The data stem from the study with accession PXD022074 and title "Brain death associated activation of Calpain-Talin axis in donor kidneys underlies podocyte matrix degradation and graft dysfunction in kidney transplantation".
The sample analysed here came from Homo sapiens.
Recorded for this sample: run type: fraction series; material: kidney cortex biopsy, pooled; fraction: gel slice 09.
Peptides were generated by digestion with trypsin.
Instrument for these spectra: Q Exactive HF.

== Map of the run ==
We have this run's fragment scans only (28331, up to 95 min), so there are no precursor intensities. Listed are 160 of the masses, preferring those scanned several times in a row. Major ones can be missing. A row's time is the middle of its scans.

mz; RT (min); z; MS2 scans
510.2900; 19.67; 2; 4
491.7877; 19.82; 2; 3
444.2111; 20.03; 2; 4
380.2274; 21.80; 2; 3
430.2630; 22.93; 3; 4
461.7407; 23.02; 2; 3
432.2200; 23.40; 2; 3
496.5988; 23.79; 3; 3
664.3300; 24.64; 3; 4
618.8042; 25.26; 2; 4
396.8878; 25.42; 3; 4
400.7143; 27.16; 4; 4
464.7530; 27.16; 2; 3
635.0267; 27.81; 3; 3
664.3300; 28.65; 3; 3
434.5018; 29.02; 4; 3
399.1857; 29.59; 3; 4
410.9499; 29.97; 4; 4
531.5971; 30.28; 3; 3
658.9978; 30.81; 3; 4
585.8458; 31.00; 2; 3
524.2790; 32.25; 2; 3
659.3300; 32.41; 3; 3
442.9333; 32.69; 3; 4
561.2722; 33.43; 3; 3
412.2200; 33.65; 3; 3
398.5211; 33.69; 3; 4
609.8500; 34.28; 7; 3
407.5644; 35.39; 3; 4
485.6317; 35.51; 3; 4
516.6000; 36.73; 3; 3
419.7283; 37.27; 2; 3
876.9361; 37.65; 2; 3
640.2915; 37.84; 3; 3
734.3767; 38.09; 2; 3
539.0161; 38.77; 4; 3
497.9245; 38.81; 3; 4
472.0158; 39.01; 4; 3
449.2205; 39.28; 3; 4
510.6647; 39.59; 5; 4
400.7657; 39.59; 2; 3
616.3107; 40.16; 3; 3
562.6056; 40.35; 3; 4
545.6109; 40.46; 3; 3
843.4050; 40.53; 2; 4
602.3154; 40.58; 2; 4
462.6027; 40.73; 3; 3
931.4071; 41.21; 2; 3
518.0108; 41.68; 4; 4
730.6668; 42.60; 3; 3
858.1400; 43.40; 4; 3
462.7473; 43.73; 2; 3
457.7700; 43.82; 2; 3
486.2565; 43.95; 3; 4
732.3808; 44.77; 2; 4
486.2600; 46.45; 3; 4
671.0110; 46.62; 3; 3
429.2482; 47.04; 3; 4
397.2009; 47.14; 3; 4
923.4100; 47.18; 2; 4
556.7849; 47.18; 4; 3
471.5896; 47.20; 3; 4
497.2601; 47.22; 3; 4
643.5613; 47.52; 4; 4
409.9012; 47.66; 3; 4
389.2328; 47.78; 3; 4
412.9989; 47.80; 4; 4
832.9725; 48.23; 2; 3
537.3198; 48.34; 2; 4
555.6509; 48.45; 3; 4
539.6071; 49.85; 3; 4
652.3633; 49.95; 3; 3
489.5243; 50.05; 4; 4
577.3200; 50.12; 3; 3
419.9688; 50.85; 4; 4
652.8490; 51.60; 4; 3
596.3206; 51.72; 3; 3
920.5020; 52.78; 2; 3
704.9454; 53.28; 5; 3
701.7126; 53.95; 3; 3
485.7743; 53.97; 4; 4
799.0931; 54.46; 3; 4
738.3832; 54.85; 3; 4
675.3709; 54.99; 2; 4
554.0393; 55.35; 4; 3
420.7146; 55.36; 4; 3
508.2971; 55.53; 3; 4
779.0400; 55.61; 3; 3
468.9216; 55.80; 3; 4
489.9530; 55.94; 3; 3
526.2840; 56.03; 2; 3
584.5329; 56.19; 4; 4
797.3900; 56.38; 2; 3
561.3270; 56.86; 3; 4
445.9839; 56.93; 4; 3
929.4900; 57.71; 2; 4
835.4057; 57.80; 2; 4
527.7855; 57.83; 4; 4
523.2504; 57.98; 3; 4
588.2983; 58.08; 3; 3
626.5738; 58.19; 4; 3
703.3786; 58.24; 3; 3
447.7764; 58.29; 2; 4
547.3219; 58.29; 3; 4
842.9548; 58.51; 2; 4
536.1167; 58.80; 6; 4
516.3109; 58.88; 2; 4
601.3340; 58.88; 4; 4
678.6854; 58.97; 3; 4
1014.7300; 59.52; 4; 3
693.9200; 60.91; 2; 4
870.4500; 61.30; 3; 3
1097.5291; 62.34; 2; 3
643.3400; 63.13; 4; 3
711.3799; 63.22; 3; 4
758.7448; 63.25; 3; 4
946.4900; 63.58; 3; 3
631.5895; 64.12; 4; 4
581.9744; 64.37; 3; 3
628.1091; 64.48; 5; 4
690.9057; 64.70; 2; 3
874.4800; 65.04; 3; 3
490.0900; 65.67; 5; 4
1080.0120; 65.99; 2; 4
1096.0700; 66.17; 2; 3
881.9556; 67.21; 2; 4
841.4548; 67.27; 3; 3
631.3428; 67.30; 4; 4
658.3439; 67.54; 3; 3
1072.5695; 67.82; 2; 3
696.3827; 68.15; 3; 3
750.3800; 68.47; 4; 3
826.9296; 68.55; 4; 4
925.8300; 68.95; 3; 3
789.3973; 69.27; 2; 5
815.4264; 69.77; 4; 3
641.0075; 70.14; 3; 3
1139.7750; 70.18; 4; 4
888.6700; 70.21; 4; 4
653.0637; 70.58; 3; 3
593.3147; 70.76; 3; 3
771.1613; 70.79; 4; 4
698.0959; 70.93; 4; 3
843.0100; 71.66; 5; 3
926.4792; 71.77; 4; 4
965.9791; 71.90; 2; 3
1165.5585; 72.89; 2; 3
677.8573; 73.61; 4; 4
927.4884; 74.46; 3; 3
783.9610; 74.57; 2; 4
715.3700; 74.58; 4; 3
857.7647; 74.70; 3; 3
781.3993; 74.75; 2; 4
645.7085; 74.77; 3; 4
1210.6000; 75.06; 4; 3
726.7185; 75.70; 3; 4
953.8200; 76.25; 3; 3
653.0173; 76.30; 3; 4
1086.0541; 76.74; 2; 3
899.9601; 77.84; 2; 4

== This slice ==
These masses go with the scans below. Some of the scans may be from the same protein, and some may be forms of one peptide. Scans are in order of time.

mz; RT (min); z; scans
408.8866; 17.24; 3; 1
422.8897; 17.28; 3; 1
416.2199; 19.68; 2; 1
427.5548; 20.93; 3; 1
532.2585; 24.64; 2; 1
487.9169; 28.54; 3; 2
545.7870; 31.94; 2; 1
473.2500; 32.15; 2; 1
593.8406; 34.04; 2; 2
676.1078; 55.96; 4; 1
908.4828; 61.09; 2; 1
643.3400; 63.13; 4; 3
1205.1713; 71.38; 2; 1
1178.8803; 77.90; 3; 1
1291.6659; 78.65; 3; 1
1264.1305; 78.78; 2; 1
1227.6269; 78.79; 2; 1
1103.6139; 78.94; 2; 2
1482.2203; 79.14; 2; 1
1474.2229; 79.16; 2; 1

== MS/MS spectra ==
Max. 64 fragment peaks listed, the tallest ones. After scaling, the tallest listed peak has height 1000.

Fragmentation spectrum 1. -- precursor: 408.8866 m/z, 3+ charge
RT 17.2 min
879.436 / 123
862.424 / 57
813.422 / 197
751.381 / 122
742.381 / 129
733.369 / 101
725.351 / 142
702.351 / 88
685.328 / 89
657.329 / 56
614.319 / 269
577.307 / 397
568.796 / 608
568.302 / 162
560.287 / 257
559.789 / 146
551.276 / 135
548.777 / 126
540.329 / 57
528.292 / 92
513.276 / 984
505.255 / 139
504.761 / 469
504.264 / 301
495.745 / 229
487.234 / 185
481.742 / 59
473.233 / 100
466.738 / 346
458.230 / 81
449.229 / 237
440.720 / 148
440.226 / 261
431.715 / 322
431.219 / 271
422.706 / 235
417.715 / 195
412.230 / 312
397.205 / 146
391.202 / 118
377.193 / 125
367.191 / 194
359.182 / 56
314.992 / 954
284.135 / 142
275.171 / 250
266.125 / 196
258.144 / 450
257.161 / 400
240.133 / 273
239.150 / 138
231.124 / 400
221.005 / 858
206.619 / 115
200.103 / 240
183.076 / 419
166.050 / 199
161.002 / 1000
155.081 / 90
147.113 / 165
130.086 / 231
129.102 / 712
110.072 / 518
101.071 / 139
First choice: AQAREEKHQK [0.99]
From: Moesin (MSN, P26038) (or a close relative)
Assigned peaks:
y8^2+	513.276
y1-H2O	129.102
y9-NH3^2+	568.796
imm H	110.072
y8-NH3^2+	504.761
y2-NH3	258.144
b2-NH3	183.076
y2-H2O	257.161
y9^2+	577.307
b8-H2O^2+	466.738
y3	412.230
y2	275.171
b2	200.103
y1-NH3	130.086
b7	813.422
y1	147.113
y9-H2O^2+	568.302
imm Q	101.071
y3^2+	206.619
b6	685.328
y4	540.329
a6	657.329

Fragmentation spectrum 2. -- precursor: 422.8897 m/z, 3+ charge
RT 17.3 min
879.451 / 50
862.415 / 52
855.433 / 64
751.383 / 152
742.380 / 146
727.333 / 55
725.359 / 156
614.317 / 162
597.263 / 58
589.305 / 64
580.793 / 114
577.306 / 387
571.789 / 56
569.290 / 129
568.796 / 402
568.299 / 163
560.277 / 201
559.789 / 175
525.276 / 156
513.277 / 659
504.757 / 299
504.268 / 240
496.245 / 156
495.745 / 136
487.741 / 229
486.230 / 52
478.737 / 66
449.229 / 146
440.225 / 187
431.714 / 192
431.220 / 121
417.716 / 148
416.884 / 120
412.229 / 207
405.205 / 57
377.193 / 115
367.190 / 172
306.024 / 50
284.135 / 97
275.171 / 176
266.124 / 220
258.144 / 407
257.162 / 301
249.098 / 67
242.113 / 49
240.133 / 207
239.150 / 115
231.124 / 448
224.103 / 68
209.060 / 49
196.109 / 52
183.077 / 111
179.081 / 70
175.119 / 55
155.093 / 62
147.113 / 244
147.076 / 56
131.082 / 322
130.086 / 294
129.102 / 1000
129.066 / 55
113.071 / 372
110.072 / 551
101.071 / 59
Compared with scan 1, this peptide measures about 42.01 Da heavier. Recurring here: scan 1's y1, y2, y3, y8^2+ and y9^2+. Moved by the same mass: scan 1's b2 to 242.113, b6 to 727.333, b7 to 855.433.
First choice: (+42.01)-AQAREEKHQK [0.85] or another sequence or form [0.15]
From: Moesin (MSN, P26038) (or a close relative)
Assigned peaks:
y1-H2O	129.102
y8^2+	513.277
imm H	110.072
y2-NH3	258.144
y9-NH3^2+	568.796
y9^2+	577.306
y2-H2O	257.162
y1-NH3	130.086
y1	147.113
y8-H2O^2+	504.268
b8-H2O^2+	487.741
y3	412.229
y2	275.171
y9-H2O^2+	568.299
precursor-H2O^3+	416.884
b2-H2O	224.103
b7	855.433
imm Q	101.071
b6	727.333
int. AREE	486.230
b2	242.113

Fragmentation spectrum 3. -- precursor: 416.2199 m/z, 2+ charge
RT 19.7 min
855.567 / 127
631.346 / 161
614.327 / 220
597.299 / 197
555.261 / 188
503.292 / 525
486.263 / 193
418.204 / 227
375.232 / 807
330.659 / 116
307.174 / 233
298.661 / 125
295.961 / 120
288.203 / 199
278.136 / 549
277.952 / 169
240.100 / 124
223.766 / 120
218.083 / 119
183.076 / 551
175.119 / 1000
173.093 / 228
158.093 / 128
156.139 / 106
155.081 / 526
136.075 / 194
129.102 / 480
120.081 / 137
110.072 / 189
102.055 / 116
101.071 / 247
First choice: EAQQSLR [0.90]
Assigned peaks:
y1	175.119
y3	375.232
b2-H2O	183.076
y4	503.292
imm Q	101.071
y5-H2O^2+	307.174
a2	173.093
y5-NH3	614.327
y2	288.203
y4-NH3	486.263
y5	631.346
y1-NH3	158.093
a1	102.055

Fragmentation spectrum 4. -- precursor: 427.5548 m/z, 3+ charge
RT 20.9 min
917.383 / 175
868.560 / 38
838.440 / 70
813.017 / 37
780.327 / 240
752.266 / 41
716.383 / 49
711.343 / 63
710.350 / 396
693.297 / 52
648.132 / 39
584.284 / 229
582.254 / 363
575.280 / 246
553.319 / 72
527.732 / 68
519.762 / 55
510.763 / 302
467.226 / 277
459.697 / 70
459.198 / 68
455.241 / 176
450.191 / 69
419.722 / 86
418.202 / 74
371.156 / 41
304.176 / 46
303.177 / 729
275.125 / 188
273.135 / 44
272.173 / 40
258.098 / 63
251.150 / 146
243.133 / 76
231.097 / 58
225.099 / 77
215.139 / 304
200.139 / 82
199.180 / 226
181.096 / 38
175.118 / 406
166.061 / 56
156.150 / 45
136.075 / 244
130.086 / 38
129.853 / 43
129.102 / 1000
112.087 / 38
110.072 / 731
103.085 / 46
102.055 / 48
First choice: LEEAKKDYER [0.99]
From: RNA polymerase II-associated protein 3 (RPAP3, Q9H6T3)
Assigned peaks:
y1	175.118
y5	710.350
y4	582.254
a2	215.139
y8-H2O^2+	510.763
y3	467.226
y9-H2O^2+	575.280
imm Y	136.075
y9^2+	584.284
y7^2+	455.241
y6^2+	419.722
int. AK	200.139
b2	243.133
y6	838.440
y3-NH3	450.191
y8^2+	519.762
imm E	102.055
imm R-NH3	112.087
Probable co-eluting peptide: IIHHSGSMDQR (3+), giving y2 303.177, y3 418.202, y6 693.297, y7 780.327, y8 917.383

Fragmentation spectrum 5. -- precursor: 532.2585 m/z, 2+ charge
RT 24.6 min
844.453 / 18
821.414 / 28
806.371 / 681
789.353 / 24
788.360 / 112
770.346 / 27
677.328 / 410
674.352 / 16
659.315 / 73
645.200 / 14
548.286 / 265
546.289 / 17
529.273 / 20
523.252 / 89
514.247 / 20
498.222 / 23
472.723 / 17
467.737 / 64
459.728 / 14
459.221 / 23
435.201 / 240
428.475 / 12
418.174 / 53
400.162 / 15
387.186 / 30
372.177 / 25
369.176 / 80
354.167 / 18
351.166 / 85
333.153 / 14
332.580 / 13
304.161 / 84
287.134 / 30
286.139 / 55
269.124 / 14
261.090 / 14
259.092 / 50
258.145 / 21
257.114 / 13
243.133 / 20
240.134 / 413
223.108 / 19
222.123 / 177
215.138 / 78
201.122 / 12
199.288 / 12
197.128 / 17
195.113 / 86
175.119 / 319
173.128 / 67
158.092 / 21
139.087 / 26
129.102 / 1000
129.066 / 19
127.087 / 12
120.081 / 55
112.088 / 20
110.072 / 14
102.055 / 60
First choice: EKEELMER [0.99]
From: Moesin (MSN, P26038) (or a close relative)
Assigned peaks:
y6	806.371
b2-H2O	240.134
y5	677.328
y1	175.119
y4	548.286
y3	435.201
y6-H2O	788.360
precursor-H2O^2+	523.252
y2	304.161
b3-H2O	369.176
int. EL-CO	215.138
y5-H2O	659.315
y7^2+	467.737
a1	102.055
y3-NH3	418.174
int. EE	259.092
y2-NH3	287.134
b3	387.186
int. EEL	372.177
b4-H2O	498.222
y7-NH3^2+	459.221
b2	258.145
y1-NH3	158.092
int. EL	243.133
imm R-NH3	112.088
int. EEL-H2O	354.167
int. ME	261.090

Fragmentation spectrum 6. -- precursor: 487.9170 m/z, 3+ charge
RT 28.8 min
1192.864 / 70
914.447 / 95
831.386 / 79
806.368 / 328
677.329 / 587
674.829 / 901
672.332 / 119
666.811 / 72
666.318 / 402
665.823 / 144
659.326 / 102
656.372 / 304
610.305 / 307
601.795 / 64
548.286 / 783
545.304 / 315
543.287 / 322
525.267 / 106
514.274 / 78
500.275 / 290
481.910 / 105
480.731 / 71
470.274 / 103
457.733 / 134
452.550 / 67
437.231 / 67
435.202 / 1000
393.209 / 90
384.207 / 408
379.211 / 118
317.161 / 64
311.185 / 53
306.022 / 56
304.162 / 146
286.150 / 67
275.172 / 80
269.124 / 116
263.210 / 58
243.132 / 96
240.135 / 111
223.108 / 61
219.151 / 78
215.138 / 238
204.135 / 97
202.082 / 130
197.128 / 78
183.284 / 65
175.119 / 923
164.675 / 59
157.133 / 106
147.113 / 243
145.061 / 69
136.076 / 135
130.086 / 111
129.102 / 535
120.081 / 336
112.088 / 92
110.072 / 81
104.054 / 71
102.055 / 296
Compared with scan 5, the neutral mass is about 398.23 Da heavier. The peaks in common include scan 5's y1, y2, y3, y4, y5 and y6. Moved by the same mass: scan 5's b2 to 656.372 (b5 here).
First choice: IEREKEELMER [0.99]
From: Moesin (MSN, P26038) (or a close relative)
Assigned peaks:
y3	435.202
y1	175.119
y10^2+	674.829
y4	548.286
y5	677.329
b6-H2O^2+	384.207
y10-NH3^2+	666.318
y6	806.368
int. EREK	543.287
y9^2+	610.305
b5	656.372
imm E	102.055
a2	215.138
y2	304.162
y10-H2O^2+	665.823
b7^2+	457.733
precursor-H2O^3+	481.910
y5-H2O	659.326
b2	243.132
b7	914.447
imm R-NH3	112.088
b6^2+	393.209
b8^2+	514.274
imm M	104.054
y2-H2O	286.150
y9-NH3^2+	601.795

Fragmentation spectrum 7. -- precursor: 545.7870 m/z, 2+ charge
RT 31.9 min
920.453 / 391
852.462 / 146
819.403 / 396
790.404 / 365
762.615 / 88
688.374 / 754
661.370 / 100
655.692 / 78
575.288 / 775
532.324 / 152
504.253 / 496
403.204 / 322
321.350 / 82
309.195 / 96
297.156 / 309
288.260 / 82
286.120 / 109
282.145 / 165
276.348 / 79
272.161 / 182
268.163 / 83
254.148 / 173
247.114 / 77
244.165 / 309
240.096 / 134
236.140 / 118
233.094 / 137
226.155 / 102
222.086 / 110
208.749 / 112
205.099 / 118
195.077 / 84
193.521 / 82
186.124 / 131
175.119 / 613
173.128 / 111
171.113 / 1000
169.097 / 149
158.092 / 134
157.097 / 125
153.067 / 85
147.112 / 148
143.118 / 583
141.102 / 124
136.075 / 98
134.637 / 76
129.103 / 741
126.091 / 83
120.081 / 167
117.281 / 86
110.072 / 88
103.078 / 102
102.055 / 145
First choice: VATMLATGGNR [0.99]
From: Growth hormone-inducible transmembrane protein (GHITM, Q9H3K2)
Assigned peaks:
b2	171.113
y6	575.288
b7	688.374
y1	175.119
a2	143.118
y5	504.253
y8	819.403
y9	920.453
b4	403.204
a3	244.165
b3	272.161
b3-H2O	254.148
int. TM	233.094
y1-NH3	158.092
int. TM-CO	205.099

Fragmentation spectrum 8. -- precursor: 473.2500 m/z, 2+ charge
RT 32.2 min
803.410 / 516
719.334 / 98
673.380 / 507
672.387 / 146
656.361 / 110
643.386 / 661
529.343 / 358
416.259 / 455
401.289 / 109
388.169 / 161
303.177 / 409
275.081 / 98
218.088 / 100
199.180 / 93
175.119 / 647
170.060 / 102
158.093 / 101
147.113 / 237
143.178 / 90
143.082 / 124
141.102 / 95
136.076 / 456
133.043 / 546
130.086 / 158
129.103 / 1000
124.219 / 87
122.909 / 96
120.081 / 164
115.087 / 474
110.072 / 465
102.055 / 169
First choice: AAC(+57.02)NLLQR [0.99]
From: ATP-dependent 6-phosphofructokinase, platelet type (PFKP, Q01813)
Assigned peaks:
y5	643.386
y1	175.119
imm C(cam)	133.043
y6	803.410
a2	115.087
y3	416.259
y2	303.177
y4	529.343
b2	143.082
y1-NH3	158.093
int. C(+57.02)N	275.081

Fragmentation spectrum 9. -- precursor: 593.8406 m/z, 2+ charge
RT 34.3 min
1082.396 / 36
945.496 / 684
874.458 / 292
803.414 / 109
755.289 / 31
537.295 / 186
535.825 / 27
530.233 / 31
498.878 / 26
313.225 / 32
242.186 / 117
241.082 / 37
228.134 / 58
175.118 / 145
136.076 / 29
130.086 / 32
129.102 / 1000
First choice: LKAAC(+57.02)NLLQR [0.99]
From: ATP-dependent 6-phosphofructokinase, platelet type (PFKP, Q01813)
Assigned peaks:
y8	945.496
y7	874.458
y9^2+	537.295
y1	175.118
b2	242.186
y6	803.414
int. NL	228.134
b3	313.225

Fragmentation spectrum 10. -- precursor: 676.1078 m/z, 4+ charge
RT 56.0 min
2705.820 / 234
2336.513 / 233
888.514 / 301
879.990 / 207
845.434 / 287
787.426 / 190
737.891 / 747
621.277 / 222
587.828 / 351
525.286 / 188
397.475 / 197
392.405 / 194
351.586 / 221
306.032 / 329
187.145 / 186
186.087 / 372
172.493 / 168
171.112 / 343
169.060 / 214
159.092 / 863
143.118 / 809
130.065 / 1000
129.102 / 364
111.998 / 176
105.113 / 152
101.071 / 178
First choice: GQIKEIGWTDVGGWTGQGGSILGTKR [0.60] or another sequence or form [0.40]
From: ATP-dependent 6-phosphofructokinase, platelet type (PFKP, Q01813), if the peptide is right
Assigned peaks:
imm W	159.092
y15^2+	737.891
b2	186.087
y12^2+	587.828
b2-NH3	169.060
y16^2+	787.426
y16^3+	525.286
imm Q	101.071

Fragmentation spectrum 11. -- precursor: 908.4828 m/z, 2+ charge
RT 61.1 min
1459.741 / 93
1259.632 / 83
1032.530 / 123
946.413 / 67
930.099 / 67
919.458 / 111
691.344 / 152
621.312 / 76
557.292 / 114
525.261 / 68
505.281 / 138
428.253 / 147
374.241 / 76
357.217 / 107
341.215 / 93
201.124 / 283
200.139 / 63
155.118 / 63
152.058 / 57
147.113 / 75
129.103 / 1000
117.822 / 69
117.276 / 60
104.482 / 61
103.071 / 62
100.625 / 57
First choice: DLKAENLLLDADMNIK [0.99]
From: Serine/threonine-protein kinase MARK2 (MARK2, Q7KZI7) (or a close relative)
Assigned peaks:
y1-H2O	129.103
a2	201.124
y6	691.344
b4	428.253
y4	505.281
y9	1032.530
b5	557.292
y8	919.458
b3	357.217
y13	1459.741
y3	374.241
y1	147.113
int. KA	200.139

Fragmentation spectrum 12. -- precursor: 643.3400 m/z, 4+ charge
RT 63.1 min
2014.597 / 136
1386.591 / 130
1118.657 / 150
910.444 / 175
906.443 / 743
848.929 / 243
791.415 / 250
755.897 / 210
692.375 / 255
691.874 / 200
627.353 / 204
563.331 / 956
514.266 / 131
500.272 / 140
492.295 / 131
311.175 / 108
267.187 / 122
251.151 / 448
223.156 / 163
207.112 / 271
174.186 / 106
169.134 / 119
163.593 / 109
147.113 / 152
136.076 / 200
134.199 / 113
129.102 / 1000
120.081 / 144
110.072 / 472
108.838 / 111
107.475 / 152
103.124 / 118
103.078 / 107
First choice: HLLQAPVDDAQEILHSRFPMPR [0.99]
From: Protein transport protein Sec23A (SEC23A, Q15436)
Assigned peaks:
b5	563.331
y15^2+	906.443
imm H	110.072
b2	251.151
y11^2+ M+1	692.375
y13^2+	791.415
y14^2+	848.929
y12^2+	755.897
y10^2+	627.353
y11^2+	691.874
a2	223.156
imm F	120.081
y4	500.272
y8^2+	514.266
b4	492.295

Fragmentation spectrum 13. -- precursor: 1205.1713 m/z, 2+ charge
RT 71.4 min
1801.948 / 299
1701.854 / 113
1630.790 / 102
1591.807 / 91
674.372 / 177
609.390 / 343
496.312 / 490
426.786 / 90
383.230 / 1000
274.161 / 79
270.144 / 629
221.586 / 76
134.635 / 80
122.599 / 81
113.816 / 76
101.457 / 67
First choice: (+42.01)-LNIIIVAEGAIDTQNKPITSEK [0.40] or another sequence or form [0.60]
From: ATP-dependent 6-phosphofructokinase, platelet type (PFKP, Q01813), if the peptide is right
Assigned peaks:
b3	383.230
b2	270.144
b4	496.312
b5	609.390
y6	674.372
y16	1701.854

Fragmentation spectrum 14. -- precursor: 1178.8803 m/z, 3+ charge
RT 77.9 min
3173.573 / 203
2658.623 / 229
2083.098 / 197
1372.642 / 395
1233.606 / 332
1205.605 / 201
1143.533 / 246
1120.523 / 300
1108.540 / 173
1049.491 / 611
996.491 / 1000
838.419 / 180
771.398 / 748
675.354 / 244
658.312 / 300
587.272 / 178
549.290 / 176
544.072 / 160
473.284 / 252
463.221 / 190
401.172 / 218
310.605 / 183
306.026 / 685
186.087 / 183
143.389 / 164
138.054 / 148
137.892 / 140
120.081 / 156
First choice: REDSVALYDAIMNAGQEEGIDNFGTYAMNALR [0.90]
From: Dimethylglycine dehydrogenase, mitochondrial (DMGDH, Q9UI17)
Assigned peaks:
y9	996.491
b7	771.398
b9	1049.491
y12	1372.642
b11	1233.606
b6	658.312
b10	1120.523
y4	473.284
y6	675.354
b3	401.172
a11	1205.605
int. NA	186.087
y7	838.419
b5	587.272
imm F	120.081

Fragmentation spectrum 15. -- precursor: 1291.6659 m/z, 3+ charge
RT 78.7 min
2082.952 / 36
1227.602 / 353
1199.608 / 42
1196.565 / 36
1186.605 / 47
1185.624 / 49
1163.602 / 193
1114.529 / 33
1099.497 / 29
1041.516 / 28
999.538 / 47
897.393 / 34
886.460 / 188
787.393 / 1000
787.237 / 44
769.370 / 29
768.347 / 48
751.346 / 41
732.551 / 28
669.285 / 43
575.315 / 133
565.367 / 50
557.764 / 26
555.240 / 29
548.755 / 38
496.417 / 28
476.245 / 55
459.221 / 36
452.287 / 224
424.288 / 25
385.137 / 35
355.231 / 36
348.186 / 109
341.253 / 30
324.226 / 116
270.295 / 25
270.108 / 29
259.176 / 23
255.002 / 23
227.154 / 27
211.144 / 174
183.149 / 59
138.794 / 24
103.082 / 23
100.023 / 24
First choice: KPM(+15.99)YYTGGSLIPLLQLPGDDGLNVEWLVPDVQGSGK [0.90]
From: Protein FAM151A (FAM151A, Q8WW52)
Assigned peaks:
y8	787.393
b11	1227.602
int. PLLQ	452.287
b11-CH4SO	1163.602
y9	886.460
int. IP	211.144
y6	575.315
int. LIP	324.226
y4	348.186
int. IP-CO	183.149
y5	476.245
int. PLLQL	565.367
y11	1185.624
y10	999.538
a11	1199.608
b10-H2O^2+	548.755
int. LLQ	355.231
y5-NH3	459.221
int. PGDD	385.137
b10	1114.529
int. PGD	270.108
int. PGDDGL	555.240
y20^2+	1041.516
b10^2+	557.764

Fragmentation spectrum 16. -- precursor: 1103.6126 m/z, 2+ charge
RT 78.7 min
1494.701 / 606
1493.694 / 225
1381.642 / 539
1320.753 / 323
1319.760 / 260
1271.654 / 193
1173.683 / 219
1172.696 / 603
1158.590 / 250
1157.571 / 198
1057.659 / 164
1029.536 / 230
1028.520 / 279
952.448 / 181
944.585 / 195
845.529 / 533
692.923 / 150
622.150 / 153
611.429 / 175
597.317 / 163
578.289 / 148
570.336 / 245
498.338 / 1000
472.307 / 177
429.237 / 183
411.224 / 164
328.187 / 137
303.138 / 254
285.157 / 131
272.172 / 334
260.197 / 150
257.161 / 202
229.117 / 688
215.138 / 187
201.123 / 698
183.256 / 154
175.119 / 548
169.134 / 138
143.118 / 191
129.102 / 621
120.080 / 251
First choice: DIVTESNKFDLVSFIPLLR [0.99]
From: Protein VAC14 homolog (VAC14, Q08AM6)
Assigned peaks:
y4	498.338
a2	201.123
b2	229.117
y10	1172.696
y1	175.119
y7	845.529
y11 M+1	1320.753
y11	1319.760
imm F	120.080
y8	944.585
b4	429.237
y5	611.429
b4-H2O	411.224
y9	1057.659
b3	328.187

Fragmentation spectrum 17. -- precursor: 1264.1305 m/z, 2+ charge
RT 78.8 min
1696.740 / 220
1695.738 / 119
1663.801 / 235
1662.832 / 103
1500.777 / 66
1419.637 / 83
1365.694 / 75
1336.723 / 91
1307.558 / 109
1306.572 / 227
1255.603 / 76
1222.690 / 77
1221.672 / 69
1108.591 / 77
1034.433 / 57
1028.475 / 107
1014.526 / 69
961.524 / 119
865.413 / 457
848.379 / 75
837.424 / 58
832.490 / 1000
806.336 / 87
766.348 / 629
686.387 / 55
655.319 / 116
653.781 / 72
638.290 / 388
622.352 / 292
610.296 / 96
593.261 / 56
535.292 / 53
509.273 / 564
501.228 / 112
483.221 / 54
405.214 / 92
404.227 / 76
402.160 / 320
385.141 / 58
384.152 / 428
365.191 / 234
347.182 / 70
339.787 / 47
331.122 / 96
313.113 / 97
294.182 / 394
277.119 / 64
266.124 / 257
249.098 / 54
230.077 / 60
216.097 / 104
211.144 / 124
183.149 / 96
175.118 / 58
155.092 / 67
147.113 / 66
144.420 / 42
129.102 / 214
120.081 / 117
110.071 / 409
First choice: DNTAVHQVYYDIFEPLLSQFK [0.99]
From: Protein FAM151A (FAM151A, Q8WW52)
Assigned peaks:
y7	832.490
b7	766.348
y4	509.273
b8	865.413
b4-H2O	384.152
imm H	110.071
y2	294.182
b6	638.290
b4	402.160
y5	622.352
int. HQ	266.124
int. VHQ	365.191
b11	1306.572
b14 M+1	1696.740
y1-H2O	129.102
int. PL	211.144
y8	961.524
b14	1695.738
imm F	120.081
b5	501.228
b9	1028.475
int. NT	216.097
y13	1662.832
b3-H2O	313.113
b3	331.122
a6	610.296
int. PL-CO	183.149
y3-NH3	405.214
y11	1336.723
b12	1419.637
y9	1108.591
y3-H2O	404.227
precursor-NH3^2+	1255.603
b14^2+	848.379
b11^2+	653.781
y10	1221.672
y1	147.113
int. FE	277.119
b2	230.077
b4-NH3	385.141
int. PLLSQF	686.387
b5-H2O	483.221

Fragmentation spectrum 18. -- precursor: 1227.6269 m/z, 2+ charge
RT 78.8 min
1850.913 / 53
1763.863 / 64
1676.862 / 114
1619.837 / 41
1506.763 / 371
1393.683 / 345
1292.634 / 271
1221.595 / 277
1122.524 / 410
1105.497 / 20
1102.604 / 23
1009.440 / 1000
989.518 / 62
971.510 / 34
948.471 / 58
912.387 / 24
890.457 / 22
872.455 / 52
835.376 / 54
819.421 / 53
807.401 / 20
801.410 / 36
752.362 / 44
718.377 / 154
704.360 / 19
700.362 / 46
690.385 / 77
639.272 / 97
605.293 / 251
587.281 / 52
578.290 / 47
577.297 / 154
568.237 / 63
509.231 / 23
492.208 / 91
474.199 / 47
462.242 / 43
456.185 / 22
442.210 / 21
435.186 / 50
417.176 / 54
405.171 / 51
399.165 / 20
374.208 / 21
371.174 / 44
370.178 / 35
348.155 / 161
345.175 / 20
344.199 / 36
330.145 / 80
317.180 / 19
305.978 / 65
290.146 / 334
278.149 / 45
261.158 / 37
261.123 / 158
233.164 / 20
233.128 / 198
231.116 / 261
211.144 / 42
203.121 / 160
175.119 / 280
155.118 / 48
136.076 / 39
First choice: VMLPYSSGILTAVLPC(+57.02)LAYDDR [0.99]
From: Protein VAC14 homolog (VAC14, Q08AM6)
Assigned peaks:
y8	1009.440
y9	1122.524
y13	1506.763
y12	1393.683
y2	290.146
y1	175.119
y10	1221.595
y11	1292.634
b2	231.116
int. PYSSGI	605.293
int. PY-CO	233.128
int. PYS	348.155
a2	203.121
int. PY	261.123
y15	1676.862
y5	639.272
int. PYSSG	492.208
int. PYS-H2O	330.145
y4	568.237
b9	948.471
y17	1850.913
y3	405.171
int. PYSS	435.186
int. LPC(+57.02)	371.174
y6	752.362
int. LP	211.144
y14	1619.837
imm Y	136.076
y14-H2O^2+	801.410
b3	344.199
y7	912.387
int. LPY	374.208
int. PC(+57.02)LA	442.210
int. SSGI	345.175
y9-NH3	1105.497

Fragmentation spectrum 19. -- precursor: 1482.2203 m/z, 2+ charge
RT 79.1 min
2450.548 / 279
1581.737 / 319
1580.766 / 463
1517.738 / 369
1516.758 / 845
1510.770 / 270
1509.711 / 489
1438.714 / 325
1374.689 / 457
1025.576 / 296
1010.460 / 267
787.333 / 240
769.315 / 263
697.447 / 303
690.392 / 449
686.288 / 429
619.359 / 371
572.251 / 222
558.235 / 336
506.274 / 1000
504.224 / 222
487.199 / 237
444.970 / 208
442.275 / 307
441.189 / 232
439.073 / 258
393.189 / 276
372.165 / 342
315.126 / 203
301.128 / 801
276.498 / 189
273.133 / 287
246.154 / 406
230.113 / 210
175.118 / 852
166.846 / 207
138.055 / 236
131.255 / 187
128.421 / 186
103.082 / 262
First choice: NWADAQTQIQNIAASFDQEAAAILM(+15.99)AR [0.99]
From: Protein transport protein Sec23A (SEC23A, Q15436)
Assigned peaks:
y4	506.274
y1	175.118
b2	301.128
y14	1509.711
y15	1580.766
y13-CH4SO	1374.689
y6	690.392
b6	686.288
y2	246.154
y5	619.359
b3	372.165
b5	558.235
y13	1438.714
y4-CH4SO	442.275
y10-CH4SO	1025.576
a2	273.133
y3	393.189
b9-H2O	1010.460
b7-H2O	769.315
b7	787.333
b4	487.199
int. QT	230.113

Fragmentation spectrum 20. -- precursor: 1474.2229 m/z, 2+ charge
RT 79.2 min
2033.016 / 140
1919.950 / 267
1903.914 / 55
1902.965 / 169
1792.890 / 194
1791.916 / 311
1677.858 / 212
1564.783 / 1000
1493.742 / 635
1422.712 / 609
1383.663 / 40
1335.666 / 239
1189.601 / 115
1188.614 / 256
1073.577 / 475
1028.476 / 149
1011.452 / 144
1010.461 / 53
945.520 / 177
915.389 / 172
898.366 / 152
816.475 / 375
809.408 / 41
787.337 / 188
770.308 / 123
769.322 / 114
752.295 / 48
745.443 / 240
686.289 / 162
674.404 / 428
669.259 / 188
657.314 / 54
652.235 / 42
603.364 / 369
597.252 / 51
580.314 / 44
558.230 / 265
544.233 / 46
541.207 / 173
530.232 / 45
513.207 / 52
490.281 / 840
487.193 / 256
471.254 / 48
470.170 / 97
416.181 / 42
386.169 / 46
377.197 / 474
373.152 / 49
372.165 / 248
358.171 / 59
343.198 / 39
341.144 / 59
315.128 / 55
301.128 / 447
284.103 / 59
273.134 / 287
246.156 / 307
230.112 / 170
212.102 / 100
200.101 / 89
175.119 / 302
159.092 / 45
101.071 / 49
Against scan 19, this peptide measures about 15.99 Da lighter. Recurring here: scan 19's b2, b3, b4, b5, b6, b7, y1 and y2. Moved by the same mass: scan 19's y3 to 377.197, y4 to 490.281, y5 to 603.364, y6 to 674.404, y13 to 1422.712.
First choice: NWADAQTQIQNIAASFDQEAAAILMAR [0.99]
From: Protein transport protein Sec23A (SEC23A, Q15436)
Assigned peaks:
y15	1564.783
y4	490.281
y14	1493.742
y13	1422.712
y10	1073.577
y3	377.197
b2	301.128
y6	674.404
y8	816.475
y5	603.364
y17	1791.916
y2	246.156
y1	175.119
a2	273.134
y18	1919.950
b5	558.230
y11	1188.614
b4	487.193
b3	372.165
y7	745.443
y12	1335.666
y16	1677.858
b6-NH3	669.259
b7	787.337
y9	945.520
b5-NH3	541.207
b8	915.389
int. QT	230.112
b6	686.289
b8-NH3	898.366
b9	1028.476
b9-NH3	1011.452
b7-NH3	770.308
b7-H2O	769.322
int. QT-H2O	212.102
b4-NH3	470.170
int. AQ	200.101
int. QTQ	358.171
b2-NH3	284.103
int. DAQ	315.128
b9-H2O	1010.461
imm Q	101.071
int. WAD	373.152
int. QTQI	471.254
int. ADAQ	386.169
imm W	159.092
a5	530.232
b12	1383.663
int. TQI	343.198

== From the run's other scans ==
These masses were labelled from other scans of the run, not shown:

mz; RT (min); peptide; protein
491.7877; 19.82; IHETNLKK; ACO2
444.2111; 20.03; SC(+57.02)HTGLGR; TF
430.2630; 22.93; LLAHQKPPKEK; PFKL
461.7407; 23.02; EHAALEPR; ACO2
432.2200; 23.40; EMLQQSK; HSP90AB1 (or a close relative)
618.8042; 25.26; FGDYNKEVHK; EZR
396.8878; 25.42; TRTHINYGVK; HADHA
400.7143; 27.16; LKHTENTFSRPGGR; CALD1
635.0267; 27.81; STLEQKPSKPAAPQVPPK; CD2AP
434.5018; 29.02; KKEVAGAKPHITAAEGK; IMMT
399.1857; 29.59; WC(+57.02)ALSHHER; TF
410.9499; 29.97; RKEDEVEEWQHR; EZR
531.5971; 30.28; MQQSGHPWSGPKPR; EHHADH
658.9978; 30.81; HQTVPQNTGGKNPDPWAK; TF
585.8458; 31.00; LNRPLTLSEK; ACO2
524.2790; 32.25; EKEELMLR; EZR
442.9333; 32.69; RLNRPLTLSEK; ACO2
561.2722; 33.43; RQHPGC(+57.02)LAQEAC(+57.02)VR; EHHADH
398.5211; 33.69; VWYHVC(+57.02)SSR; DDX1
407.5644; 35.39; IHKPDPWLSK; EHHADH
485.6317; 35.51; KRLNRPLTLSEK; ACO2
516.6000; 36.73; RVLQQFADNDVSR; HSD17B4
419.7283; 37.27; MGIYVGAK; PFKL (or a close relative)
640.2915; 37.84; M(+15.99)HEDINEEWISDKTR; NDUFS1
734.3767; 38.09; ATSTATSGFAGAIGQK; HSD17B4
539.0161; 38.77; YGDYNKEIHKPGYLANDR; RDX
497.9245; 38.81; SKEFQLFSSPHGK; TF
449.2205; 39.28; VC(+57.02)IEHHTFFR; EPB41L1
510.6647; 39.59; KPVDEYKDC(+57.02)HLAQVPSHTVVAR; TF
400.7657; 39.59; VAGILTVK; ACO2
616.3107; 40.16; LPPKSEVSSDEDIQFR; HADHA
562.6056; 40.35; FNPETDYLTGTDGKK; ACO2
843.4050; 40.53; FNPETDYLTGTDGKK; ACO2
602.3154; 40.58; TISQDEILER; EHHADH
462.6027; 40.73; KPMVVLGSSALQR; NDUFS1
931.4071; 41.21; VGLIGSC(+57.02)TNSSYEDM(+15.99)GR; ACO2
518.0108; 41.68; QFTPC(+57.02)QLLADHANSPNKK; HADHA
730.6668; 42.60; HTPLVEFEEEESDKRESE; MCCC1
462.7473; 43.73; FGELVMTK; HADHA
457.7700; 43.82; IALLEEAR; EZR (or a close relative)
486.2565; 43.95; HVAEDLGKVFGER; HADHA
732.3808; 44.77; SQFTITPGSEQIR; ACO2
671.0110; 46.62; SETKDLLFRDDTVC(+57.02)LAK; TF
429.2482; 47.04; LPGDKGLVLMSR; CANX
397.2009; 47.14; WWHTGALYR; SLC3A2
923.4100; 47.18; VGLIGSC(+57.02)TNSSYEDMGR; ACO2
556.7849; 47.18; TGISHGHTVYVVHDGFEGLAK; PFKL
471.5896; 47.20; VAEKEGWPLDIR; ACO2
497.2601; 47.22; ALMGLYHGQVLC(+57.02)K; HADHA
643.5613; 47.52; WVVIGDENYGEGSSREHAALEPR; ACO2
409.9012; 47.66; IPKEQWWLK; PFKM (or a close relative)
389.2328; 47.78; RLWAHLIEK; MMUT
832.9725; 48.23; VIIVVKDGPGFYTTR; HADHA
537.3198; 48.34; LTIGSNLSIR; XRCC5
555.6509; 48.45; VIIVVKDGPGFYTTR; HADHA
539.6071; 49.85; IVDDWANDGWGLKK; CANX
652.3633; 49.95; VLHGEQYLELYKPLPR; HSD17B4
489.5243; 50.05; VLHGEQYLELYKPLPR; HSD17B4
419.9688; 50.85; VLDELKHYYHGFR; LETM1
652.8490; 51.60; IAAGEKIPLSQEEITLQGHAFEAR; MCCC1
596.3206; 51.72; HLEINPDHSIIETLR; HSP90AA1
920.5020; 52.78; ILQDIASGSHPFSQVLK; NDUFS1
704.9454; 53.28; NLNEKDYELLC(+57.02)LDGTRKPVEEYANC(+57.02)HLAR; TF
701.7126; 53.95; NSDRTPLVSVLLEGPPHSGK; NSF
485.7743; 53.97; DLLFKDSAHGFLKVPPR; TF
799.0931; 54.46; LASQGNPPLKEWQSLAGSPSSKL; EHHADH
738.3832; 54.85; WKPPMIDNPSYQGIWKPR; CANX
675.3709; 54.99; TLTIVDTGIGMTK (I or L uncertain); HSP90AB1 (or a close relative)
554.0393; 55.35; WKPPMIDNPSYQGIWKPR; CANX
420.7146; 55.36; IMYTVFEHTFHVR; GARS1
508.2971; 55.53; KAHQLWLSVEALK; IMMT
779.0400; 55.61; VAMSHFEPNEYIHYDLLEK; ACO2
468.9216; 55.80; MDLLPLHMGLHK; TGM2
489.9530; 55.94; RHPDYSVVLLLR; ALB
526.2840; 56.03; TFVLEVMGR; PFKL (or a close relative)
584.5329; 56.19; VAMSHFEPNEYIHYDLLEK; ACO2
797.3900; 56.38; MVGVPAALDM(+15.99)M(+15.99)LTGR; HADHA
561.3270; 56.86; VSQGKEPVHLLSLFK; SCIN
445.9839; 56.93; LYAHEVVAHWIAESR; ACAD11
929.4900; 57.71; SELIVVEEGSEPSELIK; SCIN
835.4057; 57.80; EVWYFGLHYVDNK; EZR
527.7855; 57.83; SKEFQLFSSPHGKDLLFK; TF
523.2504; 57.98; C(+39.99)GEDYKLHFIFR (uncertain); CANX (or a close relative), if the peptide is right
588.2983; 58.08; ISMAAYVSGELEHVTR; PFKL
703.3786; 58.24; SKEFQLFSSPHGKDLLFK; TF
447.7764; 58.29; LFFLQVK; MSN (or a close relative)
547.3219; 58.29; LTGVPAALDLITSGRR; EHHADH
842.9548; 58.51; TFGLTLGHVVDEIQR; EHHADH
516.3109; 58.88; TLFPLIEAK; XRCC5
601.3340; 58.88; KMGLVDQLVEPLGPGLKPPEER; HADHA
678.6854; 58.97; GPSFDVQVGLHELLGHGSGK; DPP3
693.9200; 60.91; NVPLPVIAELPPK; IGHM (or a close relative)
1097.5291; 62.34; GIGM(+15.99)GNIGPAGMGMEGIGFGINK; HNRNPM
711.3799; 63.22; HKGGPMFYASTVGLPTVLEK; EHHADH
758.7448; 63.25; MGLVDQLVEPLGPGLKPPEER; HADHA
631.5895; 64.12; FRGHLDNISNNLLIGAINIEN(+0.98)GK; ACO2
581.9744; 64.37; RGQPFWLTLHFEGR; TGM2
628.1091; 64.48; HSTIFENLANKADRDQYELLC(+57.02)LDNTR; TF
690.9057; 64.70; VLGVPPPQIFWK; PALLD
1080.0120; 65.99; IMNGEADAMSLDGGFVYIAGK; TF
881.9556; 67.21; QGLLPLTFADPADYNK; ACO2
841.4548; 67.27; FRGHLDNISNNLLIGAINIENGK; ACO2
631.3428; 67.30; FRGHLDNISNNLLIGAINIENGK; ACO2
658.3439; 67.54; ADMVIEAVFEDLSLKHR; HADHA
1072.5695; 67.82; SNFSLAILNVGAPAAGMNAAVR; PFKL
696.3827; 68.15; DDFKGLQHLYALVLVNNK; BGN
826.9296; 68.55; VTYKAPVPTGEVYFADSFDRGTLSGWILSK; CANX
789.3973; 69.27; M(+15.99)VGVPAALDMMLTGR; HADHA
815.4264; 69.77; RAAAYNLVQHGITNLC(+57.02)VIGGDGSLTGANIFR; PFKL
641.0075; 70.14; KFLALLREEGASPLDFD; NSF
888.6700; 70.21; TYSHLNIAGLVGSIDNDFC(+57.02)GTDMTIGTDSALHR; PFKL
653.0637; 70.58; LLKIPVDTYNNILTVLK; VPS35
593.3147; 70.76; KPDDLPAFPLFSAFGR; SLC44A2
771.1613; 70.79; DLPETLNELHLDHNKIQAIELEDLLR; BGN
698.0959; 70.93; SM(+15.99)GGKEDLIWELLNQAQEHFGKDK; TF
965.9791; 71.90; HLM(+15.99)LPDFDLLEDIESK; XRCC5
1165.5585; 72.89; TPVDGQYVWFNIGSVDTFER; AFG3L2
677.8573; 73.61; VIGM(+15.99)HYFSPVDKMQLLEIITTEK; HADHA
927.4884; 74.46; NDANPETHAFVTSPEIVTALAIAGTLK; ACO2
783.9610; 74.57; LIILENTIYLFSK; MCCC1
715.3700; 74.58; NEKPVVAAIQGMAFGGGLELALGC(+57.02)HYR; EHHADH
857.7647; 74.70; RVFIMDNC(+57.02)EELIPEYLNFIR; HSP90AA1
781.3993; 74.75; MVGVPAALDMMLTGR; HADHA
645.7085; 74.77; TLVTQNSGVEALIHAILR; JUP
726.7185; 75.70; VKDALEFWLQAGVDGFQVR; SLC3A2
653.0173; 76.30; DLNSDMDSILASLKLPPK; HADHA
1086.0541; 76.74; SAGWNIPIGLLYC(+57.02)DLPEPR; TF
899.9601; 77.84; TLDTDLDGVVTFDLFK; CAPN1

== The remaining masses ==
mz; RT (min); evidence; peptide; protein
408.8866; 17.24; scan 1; AQAREEKHQK; MSN (or a close relative)
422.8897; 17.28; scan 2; (+42.01)-AQAREEKHQK; MSN (or a close relative)
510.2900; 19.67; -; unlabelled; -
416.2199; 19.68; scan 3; EAQQSLR; -
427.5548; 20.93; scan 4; LEEAKKDYER; RPAP3
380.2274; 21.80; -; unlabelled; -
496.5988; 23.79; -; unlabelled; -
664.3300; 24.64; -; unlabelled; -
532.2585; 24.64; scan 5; EKEELMER; MSN (or a close relative)
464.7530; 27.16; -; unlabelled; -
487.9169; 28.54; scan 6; IEREKEELMER; MSN (or a close relative)
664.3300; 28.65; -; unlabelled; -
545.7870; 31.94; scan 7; VATMLATGGNR; GHITM
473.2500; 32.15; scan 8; AAC(+57.02)NLLQR; PFKP
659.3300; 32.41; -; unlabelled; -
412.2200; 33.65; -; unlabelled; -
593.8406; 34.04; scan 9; LKAAC(+57.02)NLLQR; PFKP
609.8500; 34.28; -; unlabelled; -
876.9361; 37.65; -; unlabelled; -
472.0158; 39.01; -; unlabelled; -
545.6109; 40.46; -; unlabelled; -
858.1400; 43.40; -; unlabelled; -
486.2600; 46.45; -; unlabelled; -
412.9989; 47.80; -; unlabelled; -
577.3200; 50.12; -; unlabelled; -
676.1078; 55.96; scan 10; GQIKEIGWTDVGGWTGQGGSILGTKR (uncertain); PFKP, if the peptide is right
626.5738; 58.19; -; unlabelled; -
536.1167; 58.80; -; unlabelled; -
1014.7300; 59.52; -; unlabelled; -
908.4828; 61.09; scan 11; DLKAENLLLDADMNIK; MARK2 (or a close relative)
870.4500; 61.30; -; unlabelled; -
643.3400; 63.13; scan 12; HLLQAPVDDAQEILHSRFPMPR; SEC23A
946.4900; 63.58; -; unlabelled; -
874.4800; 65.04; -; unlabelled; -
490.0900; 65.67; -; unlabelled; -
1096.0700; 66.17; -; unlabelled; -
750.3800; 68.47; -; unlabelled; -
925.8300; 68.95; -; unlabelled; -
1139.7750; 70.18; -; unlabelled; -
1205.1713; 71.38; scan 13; (+42.01)-LNIIIVAEGAIDTQNKPITSEK (only a guess); PFKP, if the peptide is right
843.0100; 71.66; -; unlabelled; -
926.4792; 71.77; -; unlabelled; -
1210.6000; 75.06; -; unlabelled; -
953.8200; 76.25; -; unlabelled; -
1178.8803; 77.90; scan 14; REDSVALYDAIMNAGQEEGIDNFGTYAMNALR; DMGDH
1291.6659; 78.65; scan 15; KPM(+15.99)YYTGGSLIPLLQLPGDDGLNVEWLVPDVQGSGK; FAM151A
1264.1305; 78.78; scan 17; DNTAVHQVYYDIFEPLLSQFK; FAM151A
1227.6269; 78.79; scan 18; VMLPYSSGILTAVLPC(+57.02)LAYDDR; VAC14
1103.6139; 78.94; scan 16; DIVTESNKFDLVSFIPLLR; VAC14
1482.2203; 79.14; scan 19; NWADAQTQIQNIAASFDQEAAAILM(+15.99)AR; SEC23A
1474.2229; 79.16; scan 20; NWADAQTQIQNIAASFDQEAAAILMAR; SEC23A

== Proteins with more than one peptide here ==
- Scans 1, 2, 5 and 6: 3 peptides of Moesin (MSN, P26038). These scans cover residues 307-316 and 340-350 of its 577 residues. Each could also come from a close relative.
- Scans 8 and 9: 2 peptides of ATP-dependent 6-phosphofructokinase, platelet type (PFKP, Q01813). These scans cover residues 108-117 of its 784 residues. Scans 10 and 13 may belong here too.
- Scans 12, 19 and 20: 2 peptides of Protein transport protein Sec23A (SEC23A, Q15436). These scans cover residues 502-528 and 683-704 of its 765 residues.
- Scans 15 and 17: 2 peptides of Protein FAM151A (FAM151A, Q8WW52). These scans cover residues 290-310 and 319-354 of its 585 residues.
- Scans 16 and 18: 2 peptides of Protein VAC14 homolog (VAC14, Q08AM6). These scans cover residues 163-181 and 292-313 of its 782 residues.